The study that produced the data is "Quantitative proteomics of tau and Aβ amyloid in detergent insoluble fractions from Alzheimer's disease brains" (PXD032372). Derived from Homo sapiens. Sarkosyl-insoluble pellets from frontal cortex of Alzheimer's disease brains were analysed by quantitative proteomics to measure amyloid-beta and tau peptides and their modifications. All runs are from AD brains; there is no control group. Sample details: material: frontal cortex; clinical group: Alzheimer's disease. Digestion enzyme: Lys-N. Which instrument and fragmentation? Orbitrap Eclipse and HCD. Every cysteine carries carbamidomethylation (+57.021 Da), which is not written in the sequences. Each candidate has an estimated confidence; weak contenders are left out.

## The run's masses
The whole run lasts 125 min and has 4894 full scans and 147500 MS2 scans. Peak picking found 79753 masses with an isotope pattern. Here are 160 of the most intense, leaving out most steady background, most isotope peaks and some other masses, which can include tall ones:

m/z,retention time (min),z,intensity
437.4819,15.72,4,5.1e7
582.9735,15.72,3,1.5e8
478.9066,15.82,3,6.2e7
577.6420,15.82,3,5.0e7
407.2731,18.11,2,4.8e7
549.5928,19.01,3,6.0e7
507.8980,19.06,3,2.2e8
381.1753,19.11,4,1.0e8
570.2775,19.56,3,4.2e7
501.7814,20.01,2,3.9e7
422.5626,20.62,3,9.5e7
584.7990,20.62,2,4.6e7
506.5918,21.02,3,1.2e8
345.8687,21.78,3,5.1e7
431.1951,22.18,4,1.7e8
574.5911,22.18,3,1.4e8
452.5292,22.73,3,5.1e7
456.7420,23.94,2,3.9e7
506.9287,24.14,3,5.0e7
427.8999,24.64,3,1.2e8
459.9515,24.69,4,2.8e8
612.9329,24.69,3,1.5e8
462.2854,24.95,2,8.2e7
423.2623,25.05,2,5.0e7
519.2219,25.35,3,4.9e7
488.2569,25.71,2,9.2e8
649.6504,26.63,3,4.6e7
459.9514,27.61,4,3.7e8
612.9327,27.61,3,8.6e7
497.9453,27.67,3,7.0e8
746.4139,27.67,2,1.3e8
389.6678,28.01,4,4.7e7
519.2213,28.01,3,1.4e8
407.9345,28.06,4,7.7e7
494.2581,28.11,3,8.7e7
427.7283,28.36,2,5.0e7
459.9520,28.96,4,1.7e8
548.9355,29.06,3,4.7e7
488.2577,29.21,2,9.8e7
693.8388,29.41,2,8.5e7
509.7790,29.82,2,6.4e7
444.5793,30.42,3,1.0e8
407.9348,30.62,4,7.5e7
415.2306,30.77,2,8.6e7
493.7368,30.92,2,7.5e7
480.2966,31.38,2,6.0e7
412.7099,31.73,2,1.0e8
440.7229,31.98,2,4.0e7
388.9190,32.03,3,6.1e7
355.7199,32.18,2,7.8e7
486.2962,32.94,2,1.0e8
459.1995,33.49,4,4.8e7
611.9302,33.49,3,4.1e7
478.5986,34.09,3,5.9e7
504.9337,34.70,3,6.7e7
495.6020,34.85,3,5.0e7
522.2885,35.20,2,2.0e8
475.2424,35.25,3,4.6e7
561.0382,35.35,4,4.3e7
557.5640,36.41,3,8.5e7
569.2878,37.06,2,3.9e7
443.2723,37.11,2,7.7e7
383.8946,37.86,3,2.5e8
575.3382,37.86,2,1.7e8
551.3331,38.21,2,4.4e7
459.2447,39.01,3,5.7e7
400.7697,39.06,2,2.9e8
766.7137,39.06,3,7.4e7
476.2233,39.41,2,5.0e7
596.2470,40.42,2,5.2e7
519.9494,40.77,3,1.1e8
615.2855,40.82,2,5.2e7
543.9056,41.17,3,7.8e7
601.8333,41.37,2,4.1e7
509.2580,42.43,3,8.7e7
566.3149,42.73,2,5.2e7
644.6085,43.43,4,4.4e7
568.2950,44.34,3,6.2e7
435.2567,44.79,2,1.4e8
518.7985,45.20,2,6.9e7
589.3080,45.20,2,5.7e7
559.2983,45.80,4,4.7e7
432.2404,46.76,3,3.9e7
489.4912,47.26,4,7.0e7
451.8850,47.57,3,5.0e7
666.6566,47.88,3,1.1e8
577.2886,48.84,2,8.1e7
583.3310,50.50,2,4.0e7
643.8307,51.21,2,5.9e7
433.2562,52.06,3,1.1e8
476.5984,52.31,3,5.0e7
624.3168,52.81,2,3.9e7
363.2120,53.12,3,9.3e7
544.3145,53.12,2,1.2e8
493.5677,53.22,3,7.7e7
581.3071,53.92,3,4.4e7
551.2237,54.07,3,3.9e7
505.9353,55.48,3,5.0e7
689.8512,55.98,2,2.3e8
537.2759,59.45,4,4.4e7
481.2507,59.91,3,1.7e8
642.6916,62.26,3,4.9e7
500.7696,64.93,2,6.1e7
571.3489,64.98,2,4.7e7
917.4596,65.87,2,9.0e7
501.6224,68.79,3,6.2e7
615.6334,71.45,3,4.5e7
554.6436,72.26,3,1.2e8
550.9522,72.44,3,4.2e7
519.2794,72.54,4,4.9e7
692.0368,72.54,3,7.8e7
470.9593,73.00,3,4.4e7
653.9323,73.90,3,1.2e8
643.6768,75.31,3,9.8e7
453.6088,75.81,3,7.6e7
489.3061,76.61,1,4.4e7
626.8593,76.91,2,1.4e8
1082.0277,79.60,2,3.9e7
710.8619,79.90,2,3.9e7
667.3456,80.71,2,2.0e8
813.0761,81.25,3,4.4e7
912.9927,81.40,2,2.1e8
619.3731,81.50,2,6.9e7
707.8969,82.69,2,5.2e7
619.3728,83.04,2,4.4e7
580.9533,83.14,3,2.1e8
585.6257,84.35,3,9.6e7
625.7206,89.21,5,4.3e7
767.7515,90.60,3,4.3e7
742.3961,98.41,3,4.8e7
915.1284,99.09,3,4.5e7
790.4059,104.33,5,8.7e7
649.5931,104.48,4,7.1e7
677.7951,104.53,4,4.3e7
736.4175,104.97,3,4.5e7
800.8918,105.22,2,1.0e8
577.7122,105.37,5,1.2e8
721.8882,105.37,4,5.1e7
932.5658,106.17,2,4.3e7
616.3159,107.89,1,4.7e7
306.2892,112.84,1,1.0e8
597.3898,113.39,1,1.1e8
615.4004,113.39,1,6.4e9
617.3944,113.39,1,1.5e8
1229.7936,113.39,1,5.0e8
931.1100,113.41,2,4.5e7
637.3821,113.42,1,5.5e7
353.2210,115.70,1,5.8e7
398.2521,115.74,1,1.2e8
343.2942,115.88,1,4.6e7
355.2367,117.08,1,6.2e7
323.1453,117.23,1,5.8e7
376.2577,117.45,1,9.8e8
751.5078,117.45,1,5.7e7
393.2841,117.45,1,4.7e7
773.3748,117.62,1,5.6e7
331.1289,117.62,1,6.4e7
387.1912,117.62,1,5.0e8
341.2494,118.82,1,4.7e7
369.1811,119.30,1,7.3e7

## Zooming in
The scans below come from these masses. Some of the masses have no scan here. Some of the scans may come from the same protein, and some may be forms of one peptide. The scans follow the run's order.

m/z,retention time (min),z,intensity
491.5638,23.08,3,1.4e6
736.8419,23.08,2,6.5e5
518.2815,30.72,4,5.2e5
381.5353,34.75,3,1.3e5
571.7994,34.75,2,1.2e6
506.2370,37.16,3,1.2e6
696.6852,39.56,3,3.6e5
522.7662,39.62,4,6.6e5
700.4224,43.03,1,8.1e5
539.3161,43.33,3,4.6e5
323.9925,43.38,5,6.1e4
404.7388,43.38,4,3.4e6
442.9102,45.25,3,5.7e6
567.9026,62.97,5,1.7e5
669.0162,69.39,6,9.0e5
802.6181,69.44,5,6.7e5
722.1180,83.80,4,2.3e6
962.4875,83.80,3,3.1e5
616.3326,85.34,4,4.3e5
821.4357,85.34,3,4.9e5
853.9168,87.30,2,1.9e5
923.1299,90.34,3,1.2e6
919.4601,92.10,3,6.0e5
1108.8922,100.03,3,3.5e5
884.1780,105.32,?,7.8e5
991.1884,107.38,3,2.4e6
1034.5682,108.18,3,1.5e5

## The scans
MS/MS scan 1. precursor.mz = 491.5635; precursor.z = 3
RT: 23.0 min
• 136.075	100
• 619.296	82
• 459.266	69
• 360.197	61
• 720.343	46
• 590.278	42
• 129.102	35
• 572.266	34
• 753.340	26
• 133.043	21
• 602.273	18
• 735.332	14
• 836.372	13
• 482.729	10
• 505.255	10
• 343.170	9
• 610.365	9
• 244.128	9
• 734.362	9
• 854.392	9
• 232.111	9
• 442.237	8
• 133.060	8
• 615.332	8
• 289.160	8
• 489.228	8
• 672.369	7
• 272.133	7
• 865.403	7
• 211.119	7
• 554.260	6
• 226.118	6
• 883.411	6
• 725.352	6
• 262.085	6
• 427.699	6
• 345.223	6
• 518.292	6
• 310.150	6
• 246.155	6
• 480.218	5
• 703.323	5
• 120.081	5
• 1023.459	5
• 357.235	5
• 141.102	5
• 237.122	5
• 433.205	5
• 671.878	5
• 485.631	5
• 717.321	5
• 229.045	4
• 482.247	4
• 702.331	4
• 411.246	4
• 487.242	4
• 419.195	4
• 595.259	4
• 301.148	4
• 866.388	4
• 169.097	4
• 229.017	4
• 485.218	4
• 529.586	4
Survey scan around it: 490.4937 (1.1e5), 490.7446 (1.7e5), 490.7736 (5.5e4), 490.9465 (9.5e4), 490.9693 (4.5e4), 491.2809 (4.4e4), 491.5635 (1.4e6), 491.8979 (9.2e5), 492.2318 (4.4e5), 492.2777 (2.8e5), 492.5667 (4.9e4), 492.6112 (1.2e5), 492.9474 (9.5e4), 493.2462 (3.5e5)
Proposed peptides:
1. KDSTGTYTCVARN, 99%
Protein: Neuronal cell adhesion molecule (NRCAM, Q92823)
Ion assignments: 133.043: C(cam) immonium | 133.060: y1 | 136.075: Y immonium | 226.118: b2-H2O | 244.128: b2 | 262.085: int(TC) | 272.133: y2-NH3 | 289.160: y2 | 310.150: y5++ | 343.170: y3-NH3 | 360.197: y3 | 427.699: b8++ | 433.205: y7-H2O++ | 442.237: y4-NH3 | 459.266: y4 | 487.242: int(CVAR) | 489.228: b5 | 572.266: b6-H2O | 590.278: b6 | 602.273: y5-NH3 | 619.296: y5 | 702.331: y6-H2O | 703.323: y6-NH3 | 720.343: y6 | 735.332: b7-H2O | 753.340: b7 | 836.372: b8-H2O | 854.392: b8 | 865.403: y7-H2O | 866.388: y7-NH3 | 883.411: y7 | 1023.459: y9-H2O

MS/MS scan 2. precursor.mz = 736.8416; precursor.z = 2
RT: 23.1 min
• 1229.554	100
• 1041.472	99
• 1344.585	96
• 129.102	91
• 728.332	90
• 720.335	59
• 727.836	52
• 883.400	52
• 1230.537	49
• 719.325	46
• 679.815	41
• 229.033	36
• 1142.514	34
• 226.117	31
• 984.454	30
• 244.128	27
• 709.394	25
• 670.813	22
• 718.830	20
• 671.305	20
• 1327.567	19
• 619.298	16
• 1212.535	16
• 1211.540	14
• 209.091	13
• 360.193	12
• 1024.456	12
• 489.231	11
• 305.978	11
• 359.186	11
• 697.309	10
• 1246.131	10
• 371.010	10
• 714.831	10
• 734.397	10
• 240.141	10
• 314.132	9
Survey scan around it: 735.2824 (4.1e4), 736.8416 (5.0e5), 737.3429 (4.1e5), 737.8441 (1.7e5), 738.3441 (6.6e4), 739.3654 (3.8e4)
Same neutral mass as scan 1, at another charge and at about the same time. Recurring here: scan 1's b2, b5, y3, y5, y6 and y7.
Proposed peptides:
1. KDSTGTYTCVARN, 99%
Protein: Neuronal cell adhesion molecule (NRCAM, Q92823)
Ion assignments: 226.117: b2-H2O | 244.128: b2 | 314.132: b3-NH3 | 360.193: y3 | 489.231: b5 | 619.298: y5 | 670.813: b12++ | 720.335: y6 | 727.836: parent-H2O++ | 728.332: parent-NH3++ | 883.400: y7 | 984.454: y8 | 1024.456: y9-NH3 | 1041.472: y9 | 1142.514: y10 | 1211.540: y11-H2O | 1212.535: y11-NH3 | 1229.554: y11 | 1327.567: y12-NH3 | 1344.585: y12

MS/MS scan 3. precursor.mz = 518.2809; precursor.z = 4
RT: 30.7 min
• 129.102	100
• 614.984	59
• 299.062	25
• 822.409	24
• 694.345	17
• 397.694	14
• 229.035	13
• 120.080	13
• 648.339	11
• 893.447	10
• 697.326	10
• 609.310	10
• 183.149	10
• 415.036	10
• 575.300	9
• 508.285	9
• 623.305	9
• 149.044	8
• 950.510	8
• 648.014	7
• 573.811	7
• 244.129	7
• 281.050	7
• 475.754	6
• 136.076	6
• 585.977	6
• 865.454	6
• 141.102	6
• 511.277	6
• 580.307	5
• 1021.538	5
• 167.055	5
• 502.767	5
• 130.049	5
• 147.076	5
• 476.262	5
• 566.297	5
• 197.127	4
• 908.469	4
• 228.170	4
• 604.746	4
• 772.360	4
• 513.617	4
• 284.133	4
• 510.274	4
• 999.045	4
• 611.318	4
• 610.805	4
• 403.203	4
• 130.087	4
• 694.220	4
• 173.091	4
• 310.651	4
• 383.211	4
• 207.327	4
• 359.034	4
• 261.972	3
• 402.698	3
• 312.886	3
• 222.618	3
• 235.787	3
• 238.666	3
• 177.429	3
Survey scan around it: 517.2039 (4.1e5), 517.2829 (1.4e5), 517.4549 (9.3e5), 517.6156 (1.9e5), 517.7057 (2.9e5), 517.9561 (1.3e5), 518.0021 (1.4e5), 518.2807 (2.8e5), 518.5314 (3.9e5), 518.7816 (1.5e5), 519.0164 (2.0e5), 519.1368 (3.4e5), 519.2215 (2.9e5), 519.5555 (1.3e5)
Proposed peptides:
1. KVPERGQEPVKQADFVRS, 99%
Protein: CRACD-like protein (CRACDL, Q6NV74)
Ion assignments: 120.080: F immonium | 228.170: b2 | 402.698: y7-H2O++ | 403.203: y7-NH3++ | 475.754: y8++ | 502.767: b9-NH3++ | 508.285: y4 | 511.277: b9++ | 573.811: y10++ | 614.984: y16+++ | 623.305: y5 | 648.014: y17+++ | 694.345: y6 | 697.326: int(PERGQE) | 822.409: y7 | 950.510: y8 | 1021.538: b9

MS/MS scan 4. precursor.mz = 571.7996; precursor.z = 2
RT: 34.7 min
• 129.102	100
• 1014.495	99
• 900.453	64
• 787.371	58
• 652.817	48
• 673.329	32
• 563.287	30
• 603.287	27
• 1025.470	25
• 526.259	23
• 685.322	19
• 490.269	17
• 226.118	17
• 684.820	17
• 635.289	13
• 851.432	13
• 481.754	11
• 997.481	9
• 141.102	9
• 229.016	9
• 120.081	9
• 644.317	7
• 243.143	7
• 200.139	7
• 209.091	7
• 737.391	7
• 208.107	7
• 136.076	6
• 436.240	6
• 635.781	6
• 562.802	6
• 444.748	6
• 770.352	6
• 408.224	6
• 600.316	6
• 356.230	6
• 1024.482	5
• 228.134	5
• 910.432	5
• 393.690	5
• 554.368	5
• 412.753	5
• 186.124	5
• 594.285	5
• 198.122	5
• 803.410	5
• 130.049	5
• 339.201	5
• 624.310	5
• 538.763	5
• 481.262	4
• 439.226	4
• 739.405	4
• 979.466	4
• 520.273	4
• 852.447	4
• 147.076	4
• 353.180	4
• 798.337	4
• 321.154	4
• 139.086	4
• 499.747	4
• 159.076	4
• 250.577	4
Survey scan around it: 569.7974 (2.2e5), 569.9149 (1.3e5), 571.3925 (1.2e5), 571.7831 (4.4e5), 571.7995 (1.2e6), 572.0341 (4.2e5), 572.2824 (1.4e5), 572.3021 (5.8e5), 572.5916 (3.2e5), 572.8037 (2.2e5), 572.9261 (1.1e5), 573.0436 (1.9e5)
Proposed peptides:
1. KNLNFSTRY, 99%
Protein: Neuronal cell adhesion molecule (NRCAM, Q92823)
Ion assignments: 120.081: F immonium | 136.076: Y immonium | 200.139: int(NL-CO) | 226.118: b2-NH3 | 228.134: int(NL) | 243.143: b2 | 321.154: y2-NH3 | 339.201: b3-NH3 | 356.230: b3 | 439.226: y3 | 481.262: b8++ | 526.259: y4 | 562.802: parent-H2O++ | 563.287: parent-NH3++ | 600.316: b5-NH3 | 673.329: y5 | 770.352: y6-NH3 | 787.371: y6 | 900.453: y7 | 997.481: y8-NH3 | 1014.495: y8

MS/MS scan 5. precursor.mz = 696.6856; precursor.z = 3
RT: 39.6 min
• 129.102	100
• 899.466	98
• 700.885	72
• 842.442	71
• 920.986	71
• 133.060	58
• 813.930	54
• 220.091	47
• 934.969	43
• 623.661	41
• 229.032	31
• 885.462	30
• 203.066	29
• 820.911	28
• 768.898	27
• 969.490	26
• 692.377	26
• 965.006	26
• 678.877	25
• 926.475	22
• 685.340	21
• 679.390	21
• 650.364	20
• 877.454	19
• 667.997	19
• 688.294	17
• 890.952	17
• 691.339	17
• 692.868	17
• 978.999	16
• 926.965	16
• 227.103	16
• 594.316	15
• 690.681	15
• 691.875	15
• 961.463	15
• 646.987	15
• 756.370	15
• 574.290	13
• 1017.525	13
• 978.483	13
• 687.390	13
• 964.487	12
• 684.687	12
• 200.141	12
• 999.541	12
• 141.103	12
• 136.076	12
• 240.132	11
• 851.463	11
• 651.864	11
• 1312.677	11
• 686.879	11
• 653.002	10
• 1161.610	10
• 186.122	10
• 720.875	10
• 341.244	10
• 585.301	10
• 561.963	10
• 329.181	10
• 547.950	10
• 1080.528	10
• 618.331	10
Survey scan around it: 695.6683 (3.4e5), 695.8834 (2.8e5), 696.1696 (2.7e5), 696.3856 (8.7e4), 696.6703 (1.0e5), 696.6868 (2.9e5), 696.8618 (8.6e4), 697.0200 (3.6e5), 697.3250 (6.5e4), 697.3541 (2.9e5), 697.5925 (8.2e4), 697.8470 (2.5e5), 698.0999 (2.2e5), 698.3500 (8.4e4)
Proposed peptides:
1. KSSRERPPTFLTPEGNASN, 90%
Protein: Neuronal cell adhesion molecule (NRCAM, Q92823)
Ion assignments: 133.060: y1 | 203.066: y2-NH3 | 220.091: y2 | 227.103: int(PE) | 585.301: b10-NH3++ | 650.364: b11++ | 688.294: y7 | 690.681: parent-H2O+++ | 691.875: b12-H2O++ | 692.377: b12-NH3++ | 700.885: b12++ | 813.930: b14++ | 842.442: b15++ | 890.952: b16-NH3++ | 899.466: b16++ | 926.475: b17-NH3++ | 934.969: b17++ | 969.490: b18-H2O++ | 978.483: b18++

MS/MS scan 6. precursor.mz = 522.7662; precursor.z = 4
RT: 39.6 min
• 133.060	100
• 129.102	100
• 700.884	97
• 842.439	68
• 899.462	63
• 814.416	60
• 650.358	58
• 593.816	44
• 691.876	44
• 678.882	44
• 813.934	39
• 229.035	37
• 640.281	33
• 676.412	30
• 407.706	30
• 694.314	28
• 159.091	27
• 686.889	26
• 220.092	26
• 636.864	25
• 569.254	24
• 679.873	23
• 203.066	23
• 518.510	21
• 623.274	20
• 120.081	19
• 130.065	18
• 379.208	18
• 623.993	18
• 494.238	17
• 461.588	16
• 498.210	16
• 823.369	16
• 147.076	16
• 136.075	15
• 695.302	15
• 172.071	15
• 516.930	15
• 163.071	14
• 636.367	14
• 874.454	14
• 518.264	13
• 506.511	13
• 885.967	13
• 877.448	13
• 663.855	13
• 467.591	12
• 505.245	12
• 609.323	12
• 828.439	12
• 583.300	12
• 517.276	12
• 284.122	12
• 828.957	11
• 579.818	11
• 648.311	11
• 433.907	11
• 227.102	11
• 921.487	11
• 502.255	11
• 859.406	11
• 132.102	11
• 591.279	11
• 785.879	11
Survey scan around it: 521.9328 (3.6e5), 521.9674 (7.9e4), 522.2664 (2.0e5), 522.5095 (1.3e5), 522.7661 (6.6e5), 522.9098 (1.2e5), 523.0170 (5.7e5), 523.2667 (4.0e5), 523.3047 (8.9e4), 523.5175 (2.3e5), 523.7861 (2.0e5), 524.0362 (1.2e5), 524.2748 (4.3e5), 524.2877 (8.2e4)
Same neutral mass as scan 5, at another charge and at about the same time. Shared peaks include that scan's b11++, b12++, b14++, b15++, b16++, y1 and y2.
Proposed peptides:
1. KSSRERPPTFLTPEGNASN, 90%
Protein: Neuronal cell adhesion molecule (NRCAM, Q92823)
Ion assignments: 120.081: F immonium | 133.060: y1 | 172.071: int(GN) | 203.066: y2-NH3 | 220.092: y2 | 227.102: int(PE) | 284.122: int(PEG) | 433.907: b11+++ | 467.591: b12+++ | 518.264: parent-H2O++++ | 518.510: parent-NH3++++ | 593.816: b10++ | 650.358: b11++ | 691.876: b12-H2O++ | 700.884: b12++ | 813.934: b14++ | 842.439: b15++ | 899.462: b16++ | 921.487: b8-NH3
Likely also present: KQIM(+15.99)GGFKETKEAEDGFR, charge 4, m/z 522.51; its peaks: 379.208: y3 | 517.276: b4 | 623.274: y5 | 694.314: y6

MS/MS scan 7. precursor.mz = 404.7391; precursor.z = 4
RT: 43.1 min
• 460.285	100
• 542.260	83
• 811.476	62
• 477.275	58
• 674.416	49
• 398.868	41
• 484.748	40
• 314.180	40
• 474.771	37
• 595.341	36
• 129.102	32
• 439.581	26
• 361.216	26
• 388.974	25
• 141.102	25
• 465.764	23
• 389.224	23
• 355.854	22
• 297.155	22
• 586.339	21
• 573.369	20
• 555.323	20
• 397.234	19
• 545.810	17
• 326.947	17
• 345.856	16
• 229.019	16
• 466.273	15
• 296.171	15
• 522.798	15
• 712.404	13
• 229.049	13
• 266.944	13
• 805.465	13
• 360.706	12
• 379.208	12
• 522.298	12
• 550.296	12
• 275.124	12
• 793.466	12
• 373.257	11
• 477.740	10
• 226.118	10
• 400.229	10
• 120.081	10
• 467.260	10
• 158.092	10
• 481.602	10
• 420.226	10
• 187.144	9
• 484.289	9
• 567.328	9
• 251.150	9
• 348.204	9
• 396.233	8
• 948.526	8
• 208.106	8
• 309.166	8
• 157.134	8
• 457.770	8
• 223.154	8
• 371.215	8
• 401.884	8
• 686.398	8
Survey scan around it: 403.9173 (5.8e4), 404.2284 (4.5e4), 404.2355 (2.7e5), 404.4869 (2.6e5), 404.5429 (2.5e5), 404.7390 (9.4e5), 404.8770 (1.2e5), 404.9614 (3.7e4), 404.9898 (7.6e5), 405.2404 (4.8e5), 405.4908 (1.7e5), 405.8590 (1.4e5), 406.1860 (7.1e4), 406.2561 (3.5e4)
Proposed peptides:
1. KNALGAIHHTISVRV, 99%
Protein: Neuronal cell adhesion molecule (NRCAM, Q92823)
Ion assignments: 223.154: int(IH-CO) | 226.118: b2-NH3 | 251.150: int(IH) | 275.124: int(HH) | 296.171: b3-H2O | 297.155: b3-NH3 | 314.180: b3 | 373.257: y3 | 379.208: int(GAIH) | 397.234: y11+++ | 460.285: y4 | 465.764: y8-H2O++ | 466.273: b5-H2O | 467.260: b5-NH3 | 474.771: y8++ | 484.289: b5 | 522.798: y9-NH3++ | 555.323: b6 | 573.369: y5 | 586.339: y11-H2O++ | 595.341: y11++ | 674.416: y6 | 793.466: y7-H2O | 805.465: b8 | 811.476: y7 | 948.526: y8

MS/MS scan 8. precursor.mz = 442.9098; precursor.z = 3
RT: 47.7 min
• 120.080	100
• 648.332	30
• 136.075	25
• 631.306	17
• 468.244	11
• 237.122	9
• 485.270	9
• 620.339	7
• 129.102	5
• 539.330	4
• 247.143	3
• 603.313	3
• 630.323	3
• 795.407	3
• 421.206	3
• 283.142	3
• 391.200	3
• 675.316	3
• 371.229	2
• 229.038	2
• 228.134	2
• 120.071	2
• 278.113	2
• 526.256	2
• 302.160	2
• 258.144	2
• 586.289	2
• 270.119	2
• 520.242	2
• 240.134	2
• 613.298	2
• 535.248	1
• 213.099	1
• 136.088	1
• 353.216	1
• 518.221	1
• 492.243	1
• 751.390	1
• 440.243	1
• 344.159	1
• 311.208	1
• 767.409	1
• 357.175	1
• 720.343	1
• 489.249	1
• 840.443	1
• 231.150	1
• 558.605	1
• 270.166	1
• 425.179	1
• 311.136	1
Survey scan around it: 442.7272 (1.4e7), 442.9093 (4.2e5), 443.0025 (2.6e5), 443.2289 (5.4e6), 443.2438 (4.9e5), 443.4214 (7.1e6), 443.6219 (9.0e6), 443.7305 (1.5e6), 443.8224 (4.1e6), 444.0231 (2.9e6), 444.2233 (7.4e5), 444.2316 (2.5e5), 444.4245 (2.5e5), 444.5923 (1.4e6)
Proposed peptides: none found

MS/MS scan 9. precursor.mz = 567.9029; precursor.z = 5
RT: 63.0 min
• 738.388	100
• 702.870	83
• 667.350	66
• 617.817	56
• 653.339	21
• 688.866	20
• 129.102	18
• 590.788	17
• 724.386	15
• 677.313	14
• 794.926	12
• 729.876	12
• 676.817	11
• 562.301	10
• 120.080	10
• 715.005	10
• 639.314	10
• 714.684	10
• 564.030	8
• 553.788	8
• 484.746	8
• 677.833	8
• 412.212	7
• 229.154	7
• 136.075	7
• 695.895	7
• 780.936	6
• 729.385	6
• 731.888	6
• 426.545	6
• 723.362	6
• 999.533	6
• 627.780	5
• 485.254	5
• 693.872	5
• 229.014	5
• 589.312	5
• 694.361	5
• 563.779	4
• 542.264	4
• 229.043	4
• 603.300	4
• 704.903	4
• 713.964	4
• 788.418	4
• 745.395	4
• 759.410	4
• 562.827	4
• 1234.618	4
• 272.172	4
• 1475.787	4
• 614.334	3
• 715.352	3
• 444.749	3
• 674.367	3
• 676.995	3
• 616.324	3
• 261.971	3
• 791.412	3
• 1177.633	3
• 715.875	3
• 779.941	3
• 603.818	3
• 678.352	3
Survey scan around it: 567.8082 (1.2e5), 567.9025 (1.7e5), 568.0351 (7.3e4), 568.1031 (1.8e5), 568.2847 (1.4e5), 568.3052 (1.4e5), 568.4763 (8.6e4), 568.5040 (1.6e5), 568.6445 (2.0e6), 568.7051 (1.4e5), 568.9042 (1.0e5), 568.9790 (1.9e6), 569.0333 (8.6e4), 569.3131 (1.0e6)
Proposed peptides:
1. KPLLQSFTLPHQPAPPDAGPGEREPR, 90%
Protein: CRACD-like protein (CRACDL, Q6NV74)
Ion assignments: 120.080: F immonium | 272.172: y2 | 426.545: y12+++ | 484.746: y9++ | 542.264: y10++ | 590.788: y11++ | 603.300: y17+++ | 639.314: y12++ | 695.895: b12++ | 723.362: y14++ | 779.941: b14++

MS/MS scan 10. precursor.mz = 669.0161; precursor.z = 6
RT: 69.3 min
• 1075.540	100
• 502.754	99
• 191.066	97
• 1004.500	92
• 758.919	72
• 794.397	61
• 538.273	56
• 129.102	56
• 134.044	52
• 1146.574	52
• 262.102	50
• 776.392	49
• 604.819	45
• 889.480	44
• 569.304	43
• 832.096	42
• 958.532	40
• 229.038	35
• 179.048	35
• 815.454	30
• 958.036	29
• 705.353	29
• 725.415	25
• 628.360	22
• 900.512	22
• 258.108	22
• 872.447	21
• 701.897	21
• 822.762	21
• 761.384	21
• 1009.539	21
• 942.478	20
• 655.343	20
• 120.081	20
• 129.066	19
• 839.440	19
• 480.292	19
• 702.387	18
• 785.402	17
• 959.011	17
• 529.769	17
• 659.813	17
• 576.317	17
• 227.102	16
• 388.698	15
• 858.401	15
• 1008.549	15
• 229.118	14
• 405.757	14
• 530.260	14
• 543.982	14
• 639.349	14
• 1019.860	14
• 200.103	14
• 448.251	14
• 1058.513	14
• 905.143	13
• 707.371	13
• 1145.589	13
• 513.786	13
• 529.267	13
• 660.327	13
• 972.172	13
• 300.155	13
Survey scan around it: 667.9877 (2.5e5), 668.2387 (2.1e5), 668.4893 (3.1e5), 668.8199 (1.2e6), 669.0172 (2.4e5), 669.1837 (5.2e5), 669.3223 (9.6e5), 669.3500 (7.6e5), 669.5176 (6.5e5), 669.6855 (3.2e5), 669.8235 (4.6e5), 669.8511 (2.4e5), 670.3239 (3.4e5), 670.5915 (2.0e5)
Proposed peptides:
1. KKIEPELDGSAQVTSHDASTN(+0.98)GLINFIKQQREARVQ, 85%
Protein: Glucose-6-phosphate isomerase (GPI, P06744)
Ion assignments: 120.081: F immonium | 129.066: y1-H2O | 129.102: b2++ | 229.118: y2-NH3 | 543.982: y13+++ | 628.360: y10++ | 701.897: y11++ | 725.415: b6 | 758.919: y12++ | 815.454: y13++ | 900.512: y15++ | 905.143: y24+++ | 958.036: y16++ | 958.532: y16++ isotope | 1008.549: y17++

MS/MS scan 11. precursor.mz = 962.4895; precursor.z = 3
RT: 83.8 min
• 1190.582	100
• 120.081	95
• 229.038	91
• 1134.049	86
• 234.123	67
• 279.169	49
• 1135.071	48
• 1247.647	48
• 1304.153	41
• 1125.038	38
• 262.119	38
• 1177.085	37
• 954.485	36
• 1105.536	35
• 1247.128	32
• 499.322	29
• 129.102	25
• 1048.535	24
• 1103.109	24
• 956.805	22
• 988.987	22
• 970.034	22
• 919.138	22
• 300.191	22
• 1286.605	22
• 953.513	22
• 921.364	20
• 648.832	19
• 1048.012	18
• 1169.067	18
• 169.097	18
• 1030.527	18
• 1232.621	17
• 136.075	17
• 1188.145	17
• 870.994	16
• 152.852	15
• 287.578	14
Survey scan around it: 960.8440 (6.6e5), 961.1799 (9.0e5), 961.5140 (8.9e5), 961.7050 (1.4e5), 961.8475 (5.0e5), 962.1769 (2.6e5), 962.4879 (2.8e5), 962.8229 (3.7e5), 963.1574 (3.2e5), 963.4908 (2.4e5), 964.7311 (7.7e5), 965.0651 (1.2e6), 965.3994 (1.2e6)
Proposed peptides:
1. KKIEPELDGSAQVTSHDASTN(+0.98)GLINFI, 80%
Protein: Glucose-6-phosphate isomerase (GPI, P06744), if the peptide is right
Ion assignments: 120.081: F immonium | 129.102: b2++ | 234.123: int(NF-CO) | 262.119: int(NF) | 279.169: y2 | 499.322: b4 | 648.832: b12++ | 953.513: b8 | 956.805: parent-NH3+++ | 988.987: b19-NH3++ | 1048.012: b20++ | 1105.536: b21++ | 1125.038: b22-H2O++ | 1134.049: b22++ | 1190.582: b23++ | 1247.128: b24++ | 1304.153: b25++

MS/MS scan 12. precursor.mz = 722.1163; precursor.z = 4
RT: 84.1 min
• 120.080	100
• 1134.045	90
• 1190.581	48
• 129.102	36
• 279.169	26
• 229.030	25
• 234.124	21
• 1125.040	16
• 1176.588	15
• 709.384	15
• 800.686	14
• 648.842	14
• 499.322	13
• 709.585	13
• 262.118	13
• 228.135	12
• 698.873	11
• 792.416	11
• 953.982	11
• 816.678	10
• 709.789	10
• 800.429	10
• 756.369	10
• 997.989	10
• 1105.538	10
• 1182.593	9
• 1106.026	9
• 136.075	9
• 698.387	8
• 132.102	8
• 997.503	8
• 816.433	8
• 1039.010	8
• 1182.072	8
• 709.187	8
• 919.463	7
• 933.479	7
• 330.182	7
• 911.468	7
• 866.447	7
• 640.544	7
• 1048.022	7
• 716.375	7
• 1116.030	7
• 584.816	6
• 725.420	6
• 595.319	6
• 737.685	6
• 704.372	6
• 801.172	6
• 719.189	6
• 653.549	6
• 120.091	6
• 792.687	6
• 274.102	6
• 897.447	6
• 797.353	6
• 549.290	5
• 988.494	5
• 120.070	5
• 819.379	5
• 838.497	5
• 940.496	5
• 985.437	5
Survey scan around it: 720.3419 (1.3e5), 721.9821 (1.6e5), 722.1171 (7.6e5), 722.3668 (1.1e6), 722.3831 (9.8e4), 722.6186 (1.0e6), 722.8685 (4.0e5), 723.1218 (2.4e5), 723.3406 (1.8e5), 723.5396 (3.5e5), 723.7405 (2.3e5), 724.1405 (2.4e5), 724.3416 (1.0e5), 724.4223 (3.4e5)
Proposed peptides:
1. KKIEPELDGSAQVTSHDASTN(+0.98)GLINFI, 90%
Protein: Glucose-6-phosphate isomerase (GPI, P06744)
Ion assignments: 120.080: F immonium | 129.102: b2++ | 132.102: y1 | 228.135: int(QV) | 234.124: int(NF-CO) | 262.118: int(NF) | 274.102: int(DAS) | 279.169: y2 | 499.322: b4 | 549.290: b10++ | 584.816: b11++ | 648.842: b12++ | 698.387: b13++ | 725.420: b6 | 756.369: b22+++ | 792.416: b15++ | 838.497: b7 | 953.982: b18++ | 988.494: b19-H2O++ | 997.503: b19++ | 1039.010: b20-H2O++ | 1048.022: b20++ | 1105.538: b21++ | 1125.040: b22-H2O++ | 1134.045: b22++ | 1182.072: b23-NH3++ | 1190.581: b23++

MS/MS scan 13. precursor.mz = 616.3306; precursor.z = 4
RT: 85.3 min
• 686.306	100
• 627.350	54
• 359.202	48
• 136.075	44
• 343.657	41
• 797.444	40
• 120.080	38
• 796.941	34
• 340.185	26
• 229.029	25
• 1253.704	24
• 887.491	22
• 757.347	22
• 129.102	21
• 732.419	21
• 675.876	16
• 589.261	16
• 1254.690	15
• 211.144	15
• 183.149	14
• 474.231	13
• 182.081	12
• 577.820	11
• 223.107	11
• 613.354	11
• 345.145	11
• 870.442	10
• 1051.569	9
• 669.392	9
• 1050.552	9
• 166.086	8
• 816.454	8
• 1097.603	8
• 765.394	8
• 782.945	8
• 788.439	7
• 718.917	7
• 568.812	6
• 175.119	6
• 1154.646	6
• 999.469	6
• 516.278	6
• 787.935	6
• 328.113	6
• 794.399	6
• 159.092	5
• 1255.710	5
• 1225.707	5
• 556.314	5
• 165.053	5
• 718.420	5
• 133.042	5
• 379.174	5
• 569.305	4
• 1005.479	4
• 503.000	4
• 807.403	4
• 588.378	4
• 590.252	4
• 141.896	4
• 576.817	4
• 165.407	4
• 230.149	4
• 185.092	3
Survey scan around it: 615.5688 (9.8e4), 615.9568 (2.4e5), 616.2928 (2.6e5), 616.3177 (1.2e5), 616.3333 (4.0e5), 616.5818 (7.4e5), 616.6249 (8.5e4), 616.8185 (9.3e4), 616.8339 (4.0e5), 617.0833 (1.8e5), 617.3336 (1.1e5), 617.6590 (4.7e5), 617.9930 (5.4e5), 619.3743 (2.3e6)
Proposed peptides:
1. KPRISWLTN(+0.98)GVPIEIAPDDPSR, 90%
Protein: Neuronal cell adhesion molecule (NRCAM, Q92823)
Ion assignments: 159.092: W immonium | 175.119: y1 | 183.149: int(PI-CO) | 185.092: int(PS) | 211.144: int(PI) | 328.113: int(PDD) | 340.185: int(PIE) | 343.657: y6++ | 359.202: y3 | 379.174: y7++ | 474.231: y4 | 568.812: b10-H2O++ | 569.305: b10-NH3++ | 577.820: b10++ | 589.261: y5 | 627.350: b11++ | 675.876: b12++ | 686.306: y6 | 732.419: b13++ | 757.347: y7 | 787.935: b14-H2O++ | 788.439: b14-NH3++ | 796.941: b14++ | 797.444: b14++ isotope | 870.442: y8 | 999.469: y9 | 1097.603: b9 | 1154.646: b10 | 1225.707: a11 | 1253.704: b11

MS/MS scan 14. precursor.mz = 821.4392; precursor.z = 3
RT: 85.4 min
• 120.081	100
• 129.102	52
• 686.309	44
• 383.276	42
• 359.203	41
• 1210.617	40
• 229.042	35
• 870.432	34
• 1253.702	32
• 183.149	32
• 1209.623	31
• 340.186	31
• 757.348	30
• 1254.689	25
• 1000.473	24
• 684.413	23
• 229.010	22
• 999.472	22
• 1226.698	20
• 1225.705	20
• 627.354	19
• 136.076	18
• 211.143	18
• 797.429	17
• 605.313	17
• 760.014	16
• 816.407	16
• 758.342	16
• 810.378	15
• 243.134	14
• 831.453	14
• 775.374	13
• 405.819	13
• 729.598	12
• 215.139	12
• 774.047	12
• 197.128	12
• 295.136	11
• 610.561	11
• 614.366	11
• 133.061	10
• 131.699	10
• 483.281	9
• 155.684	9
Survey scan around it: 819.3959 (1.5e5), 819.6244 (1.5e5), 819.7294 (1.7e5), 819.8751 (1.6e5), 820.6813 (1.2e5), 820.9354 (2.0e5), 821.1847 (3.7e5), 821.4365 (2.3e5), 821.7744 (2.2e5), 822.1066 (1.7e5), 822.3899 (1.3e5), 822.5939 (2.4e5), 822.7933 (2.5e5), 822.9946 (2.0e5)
The same neutral mass as scan 13, at another charge and at about the same time. The peaks in common include scan 13's b11, b11++, y3, y6, y7, y8 and y9.
Proposed peptides:
1. KPRISWLTN(+0.98)GVPIEIAPDDPSR, 90%
Protein: Neuronal cell adhesion molecule (NRCAM, Q92823)
Ion assignments: 295.136: y5++ | 340.186: int(PIE) | 359.203: y3 | 483.281: b8-NH3++ | 605.313: y11++ | 627.354: b11++ | 686.309: y6 | 757.348: y7 | 870.432: y8 | 999.472: y9 | 1000.473: y9 isotope | 1209.623: y11 | 1210.617: y11 isotope | 1225.705: a11 | 1226.698: a11 isotope | 1253.702: b11

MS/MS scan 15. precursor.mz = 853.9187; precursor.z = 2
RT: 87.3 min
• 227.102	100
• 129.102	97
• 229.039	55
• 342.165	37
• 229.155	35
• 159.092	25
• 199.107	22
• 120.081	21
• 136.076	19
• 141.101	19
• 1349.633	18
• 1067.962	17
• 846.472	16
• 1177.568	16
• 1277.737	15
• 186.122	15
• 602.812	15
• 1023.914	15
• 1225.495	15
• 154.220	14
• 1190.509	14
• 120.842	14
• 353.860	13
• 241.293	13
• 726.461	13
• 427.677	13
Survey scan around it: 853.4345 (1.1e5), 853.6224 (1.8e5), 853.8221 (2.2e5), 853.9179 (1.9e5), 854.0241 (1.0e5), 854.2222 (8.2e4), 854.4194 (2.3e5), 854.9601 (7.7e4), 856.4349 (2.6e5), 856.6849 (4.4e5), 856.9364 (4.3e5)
Proposed peptides: unknown

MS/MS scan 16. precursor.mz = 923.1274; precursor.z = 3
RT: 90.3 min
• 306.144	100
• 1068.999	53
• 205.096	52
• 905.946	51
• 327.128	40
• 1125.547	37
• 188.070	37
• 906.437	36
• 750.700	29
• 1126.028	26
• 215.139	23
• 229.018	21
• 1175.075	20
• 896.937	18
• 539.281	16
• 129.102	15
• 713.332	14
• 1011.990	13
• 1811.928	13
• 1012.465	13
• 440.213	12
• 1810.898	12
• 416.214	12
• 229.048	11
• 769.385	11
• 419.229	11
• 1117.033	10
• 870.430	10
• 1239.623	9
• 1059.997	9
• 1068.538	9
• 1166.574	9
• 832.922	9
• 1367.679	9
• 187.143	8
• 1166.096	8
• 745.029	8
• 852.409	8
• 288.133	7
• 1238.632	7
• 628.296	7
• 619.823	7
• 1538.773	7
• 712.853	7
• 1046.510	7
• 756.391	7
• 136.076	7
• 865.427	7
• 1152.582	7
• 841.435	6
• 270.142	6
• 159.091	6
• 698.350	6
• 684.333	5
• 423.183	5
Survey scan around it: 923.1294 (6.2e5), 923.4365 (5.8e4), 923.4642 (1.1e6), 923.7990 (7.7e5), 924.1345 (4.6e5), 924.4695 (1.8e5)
Proposed peptides:
1. KASEPDKNPTAVEGLGSEPDNLVITW, 99%
Protein: Neuronal cell adhesion molecule (NRCAM, Q92823)
Ion assignments: 159.091: W immonium | 187.143: int(IT-CO) | 205.096: y1 | 215.139: int(IT) | 270.142: b3-NH3 | 288.133: y2-H2O | 306.144: y2 | 327.128: int(PDN) | 416.214: b4 | 419.229: y3 | 440.213: int(PDNL) | 539.281: int(PDNLV) | 619.823: b12++ | 628.296: b6 | 684.333: b13++ | 712.853: b14++ | 756.391: b7 | 769.385: b15++ | 832.922: b17-NH3++ | 841.435: b17++ | 852.409: b8-H2O | 870.430: b8 | 896.937: b18-H2O++ | 905.946: b18++ | 1011.990: b20++ | 1059.997: b21-H2O++ | 1068.538: b10 | 1068.999: b21++ | 1117.033: b22-NH3++ | 1125.547: b22++ | 1166.096: b23-H2O++ | 1166.574: b23-NH3++ | 1175.075: b23++ | 1238.632: b12 | 1367.679: b13 | 1810.898: b18

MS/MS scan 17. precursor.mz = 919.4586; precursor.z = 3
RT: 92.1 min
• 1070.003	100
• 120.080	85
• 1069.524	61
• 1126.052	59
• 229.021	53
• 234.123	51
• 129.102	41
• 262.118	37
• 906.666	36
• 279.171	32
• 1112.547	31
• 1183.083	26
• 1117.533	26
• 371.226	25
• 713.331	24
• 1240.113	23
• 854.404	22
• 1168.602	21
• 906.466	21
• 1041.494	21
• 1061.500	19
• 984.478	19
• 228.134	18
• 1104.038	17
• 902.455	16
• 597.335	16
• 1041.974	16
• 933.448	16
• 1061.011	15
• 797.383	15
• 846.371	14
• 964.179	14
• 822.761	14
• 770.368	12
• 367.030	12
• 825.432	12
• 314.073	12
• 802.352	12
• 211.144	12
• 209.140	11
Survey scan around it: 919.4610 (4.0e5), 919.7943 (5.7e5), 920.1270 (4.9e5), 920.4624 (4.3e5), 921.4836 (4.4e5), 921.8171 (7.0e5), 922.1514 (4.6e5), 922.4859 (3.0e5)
Relative to scan 12, the neutral mass is about 129.08 Da lighter. Shared peaks include that scan's y2. Moved by the same mass, divided by the ion's charge: that scan's b22++ to 1069.524 (b21++ here), b23++ to 1126.052 (b22++ here).
Proposed peptides:
1. KIEPELDGSAQVTSHDASTNGLINFI, 90%
Protein: Glucose-6-phosphate isomerase (GPI, P06744)
Ion assignments: 120.080: F immonium | 279.171: y2 | 371.226: b3 | 597.335: b5 | 825.432: b7 | 854.404: b16++ | 933.448: b18++ | 1061.011: b21-NH3++ | 1069.524: b21++ | 1117.533: b22-NH3++ | 1126.052: b22++ | 1168.602: b11

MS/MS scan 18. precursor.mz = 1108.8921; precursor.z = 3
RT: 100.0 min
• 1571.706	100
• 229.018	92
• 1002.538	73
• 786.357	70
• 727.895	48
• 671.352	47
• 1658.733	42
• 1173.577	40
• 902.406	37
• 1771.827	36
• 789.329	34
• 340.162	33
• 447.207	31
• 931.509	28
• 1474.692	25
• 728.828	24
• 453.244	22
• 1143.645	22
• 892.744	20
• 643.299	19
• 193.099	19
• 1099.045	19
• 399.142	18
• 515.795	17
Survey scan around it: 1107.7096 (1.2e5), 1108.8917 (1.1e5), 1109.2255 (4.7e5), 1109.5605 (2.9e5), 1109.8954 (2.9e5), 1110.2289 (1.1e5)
Proposed peptides:
1. KAAPYWITAPQNLVLSPGEDGTLICRAN(+0.98)GNP, 70%
2. KAAPYWITAPQNLVLSPGEDGTLICRANGN(+0.98)P, 15%
Positional isomers that this scan does not fully resolve.
Protein: Neuronal cell adhesion molecule (NRCAM, Q92823)
Ion assignments for the first candidate: 340.162: int(PQN) | 453.244: int(PQNL) | 671.352: b12++ | 727.895: b13++ | 728.828: y14-H2O++ | 786.357: y15++ | 789.329: y7 | 902.406: y8 | 931.509: b8 | 1002.538: b9 | 1173.577: y11 | 1571.706: y15 | 1658.733: y16 | 1771.827: y17

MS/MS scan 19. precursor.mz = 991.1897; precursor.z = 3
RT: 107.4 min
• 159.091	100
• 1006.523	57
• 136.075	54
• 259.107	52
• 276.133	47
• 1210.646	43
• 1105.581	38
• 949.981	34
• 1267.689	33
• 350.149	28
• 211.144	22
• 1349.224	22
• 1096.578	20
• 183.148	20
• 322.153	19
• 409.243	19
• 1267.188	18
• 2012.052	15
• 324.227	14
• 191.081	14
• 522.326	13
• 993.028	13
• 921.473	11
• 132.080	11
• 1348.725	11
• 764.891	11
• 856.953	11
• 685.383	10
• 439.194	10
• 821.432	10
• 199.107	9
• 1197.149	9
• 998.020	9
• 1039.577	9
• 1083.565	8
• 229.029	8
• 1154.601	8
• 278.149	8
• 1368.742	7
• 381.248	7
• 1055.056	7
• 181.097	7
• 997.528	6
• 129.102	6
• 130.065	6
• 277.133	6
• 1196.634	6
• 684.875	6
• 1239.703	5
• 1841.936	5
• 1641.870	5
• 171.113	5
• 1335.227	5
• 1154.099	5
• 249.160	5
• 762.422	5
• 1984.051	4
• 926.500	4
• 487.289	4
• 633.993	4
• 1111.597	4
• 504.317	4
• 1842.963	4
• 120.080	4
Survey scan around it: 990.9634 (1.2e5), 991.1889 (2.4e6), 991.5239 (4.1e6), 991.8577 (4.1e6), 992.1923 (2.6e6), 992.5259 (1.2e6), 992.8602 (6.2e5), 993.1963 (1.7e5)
Proposed peptides:
1. KEELRGNVLSLECIAEGLPTPIIYWA, 99%
Protein: Neuronal cell adhesion molecule (NRCAM, Q92823)
Ion assignments: 136.075: Y immonium | 159.091: W immonium | 171.113: int(GL) | 181.097: int(PT-H2O) | 183.148: int(LP-CO) | 199.107: int(PT) | 211.144: int(LP) | 276.133: y2 | 322.153: int(YW-CO) | 324.227: int(PII) | 350.149: int(YW) | 409.243: int(LPTP) | 439.194: y3 | 487.289: int(PIIY) | 522.326: int(PTPII) | 684.875: b12++ | 762.422: y6 | 764.891: b13++ | 821.432: b14++ | 856.953: b15++ | 921.473: b16++ | 926.500: b8 | 949.981: b17++ | 997.528: b18-H2O++ | 998.020: b18-NH3++ | 1006.523: b18++ | 1039.577: b9 | 1055.056: b19++ | 1096.578: b20-H2O++ | 1105.581: b20++ | 1154.099: b21++ | 1154.601: b21++ isotope | 1210.646: b22++ | 1239.703: b11 | 1267.188: b23++ | 1267.689: b23++ isotope | 1348.725: b24++ | 1349.224: b24++ isotope | 1368.742: b12 | 1641.870: b14 | 1841.936: b16 | 1984.051: a18 | 2012.052: b18

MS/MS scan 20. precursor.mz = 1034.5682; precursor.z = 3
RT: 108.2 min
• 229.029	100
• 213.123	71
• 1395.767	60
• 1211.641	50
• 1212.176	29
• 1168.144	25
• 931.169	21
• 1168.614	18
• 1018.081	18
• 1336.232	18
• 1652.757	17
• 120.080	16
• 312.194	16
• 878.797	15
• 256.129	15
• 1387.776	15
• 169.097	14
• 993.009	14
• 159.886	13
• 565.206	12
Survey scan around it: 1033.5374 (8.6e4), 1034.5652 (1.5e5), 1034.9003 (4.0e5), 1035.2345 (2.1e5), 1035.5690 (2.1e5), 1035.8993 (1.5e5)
Proposed peptides:
1. (+42.01)-AVVPASLSGQDVGSFAYLTIKDRIPQILT, 60%
Protein: Damage-control phosphatase ARMT1 (ARMT1, Q9H993), if the peptide is right
Ion assignments: 120.080: F immonium | 169.097: int(PA) | 213.123: b2 | 256.129: int(PAS) | 312.194: b3 | 1018.081: y18++ | 1168.144: y21++ | 1211.641: y22++ | 1395.767: y26++

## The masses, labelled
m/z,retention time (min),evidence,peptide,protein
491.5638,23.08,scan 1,KDSTGTYTCVARN,NRCAM
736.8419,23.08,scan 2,KDSTGTYTCVARN,NRCAM
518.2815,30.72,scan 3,KVPERGQEPVKQADFVRS,CRACDL
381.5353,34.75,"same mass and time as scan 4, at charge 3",KNLNFSTRY,NRCAM
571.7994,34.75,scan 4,KNLNFSTRY,NRCAM
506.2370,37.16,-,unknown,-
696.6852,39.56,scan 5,KSSRERPPTFLTPEGNASN,NRCAM
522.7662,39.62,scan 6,KSSRERPPTFLTPEGNASN,NRCAM
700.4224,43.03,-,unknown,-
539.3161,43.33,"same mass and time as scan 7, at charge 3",KNALGAIHHTISVRV,NRCAM
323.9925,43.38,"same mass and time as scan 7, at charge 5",KNALGAIHHTISVRV,NRCAM
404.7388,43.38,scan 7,KNALGAIHHTISVRV,NRCAM
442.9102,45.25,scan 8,unknown,-
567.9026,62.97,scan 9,KPLLQSFTLPHQPAPPDAGPGEREPR,CRACDL
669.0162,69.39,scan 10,KKIEPELDGSAQVTSHDASTN(+0.98)GLINFIKQQREARVQ,GPI
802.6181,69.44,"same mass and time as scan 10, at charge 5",KKIEPELDGSAQVTSHDASTN(+0.98)GLINFIKQQREARVQ,GPI
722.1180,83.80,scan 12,KKIEPELDGSAQVTSHDASTN(+0.98)GLINFI,GPI
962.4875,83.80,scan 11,KKIEPELDGSAQVTSHDASTN(+0.98)GLINFI (uncertain),"GPI, if the peptide is right"
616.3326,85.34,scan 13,KPRISWLTN(+0.98)GVPIEIAPDDPSR,NRCAM
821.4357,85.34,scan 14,KPRISWLTN(+0.98)GVPIEIAPDDPSR,NRCAM
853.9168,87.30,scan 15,unknown,-
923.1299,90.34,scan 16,KASEPDKNPTAVEGLGSEPDNLVITW,NRCAM
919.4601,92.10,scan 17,KIEPELDGSAQVTSHDASTNGLINFI,GPI
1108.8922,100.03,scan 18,KAAPYWITAPQNLVLSPGEDGTLICRAN(+0.98)GNP (site uncertain),NRCAM
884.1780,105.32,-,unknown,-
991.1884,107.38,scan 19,KEELRGNVLSLECIAEGLPTPIIYWA,NRCAM
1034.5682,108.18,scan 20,(+42.01)-AVVPASLSGQDVGSFAYLTIKDRIPQILT (uncertain),"ARMT1, if the peptide is right"

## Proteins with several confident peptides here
- Scans 1, 2, 4, 5, 6, 7, 13, 14, 16, 18 and 19: 8 peptides of Neuronal cell adhesion molecule (NRCAM, Q92823). These scans cover residues 261-305, 343-410, 517-529, 742-767 and 1016-1024 of its 1304 residues.
- Scans 3 and 9: 2 peptides of CRACD-like protein (CRACDL, Q6NV74). These scans cover residues 765-790 and 862-879 of its 962 residues.
- Scans 10, 12 and 17: 3 peptides of Glucose-6-phosphate isomerase (GPI, P06744). These scans cover residues 523-558 of its 558 residues. Scan 11 may belong here too.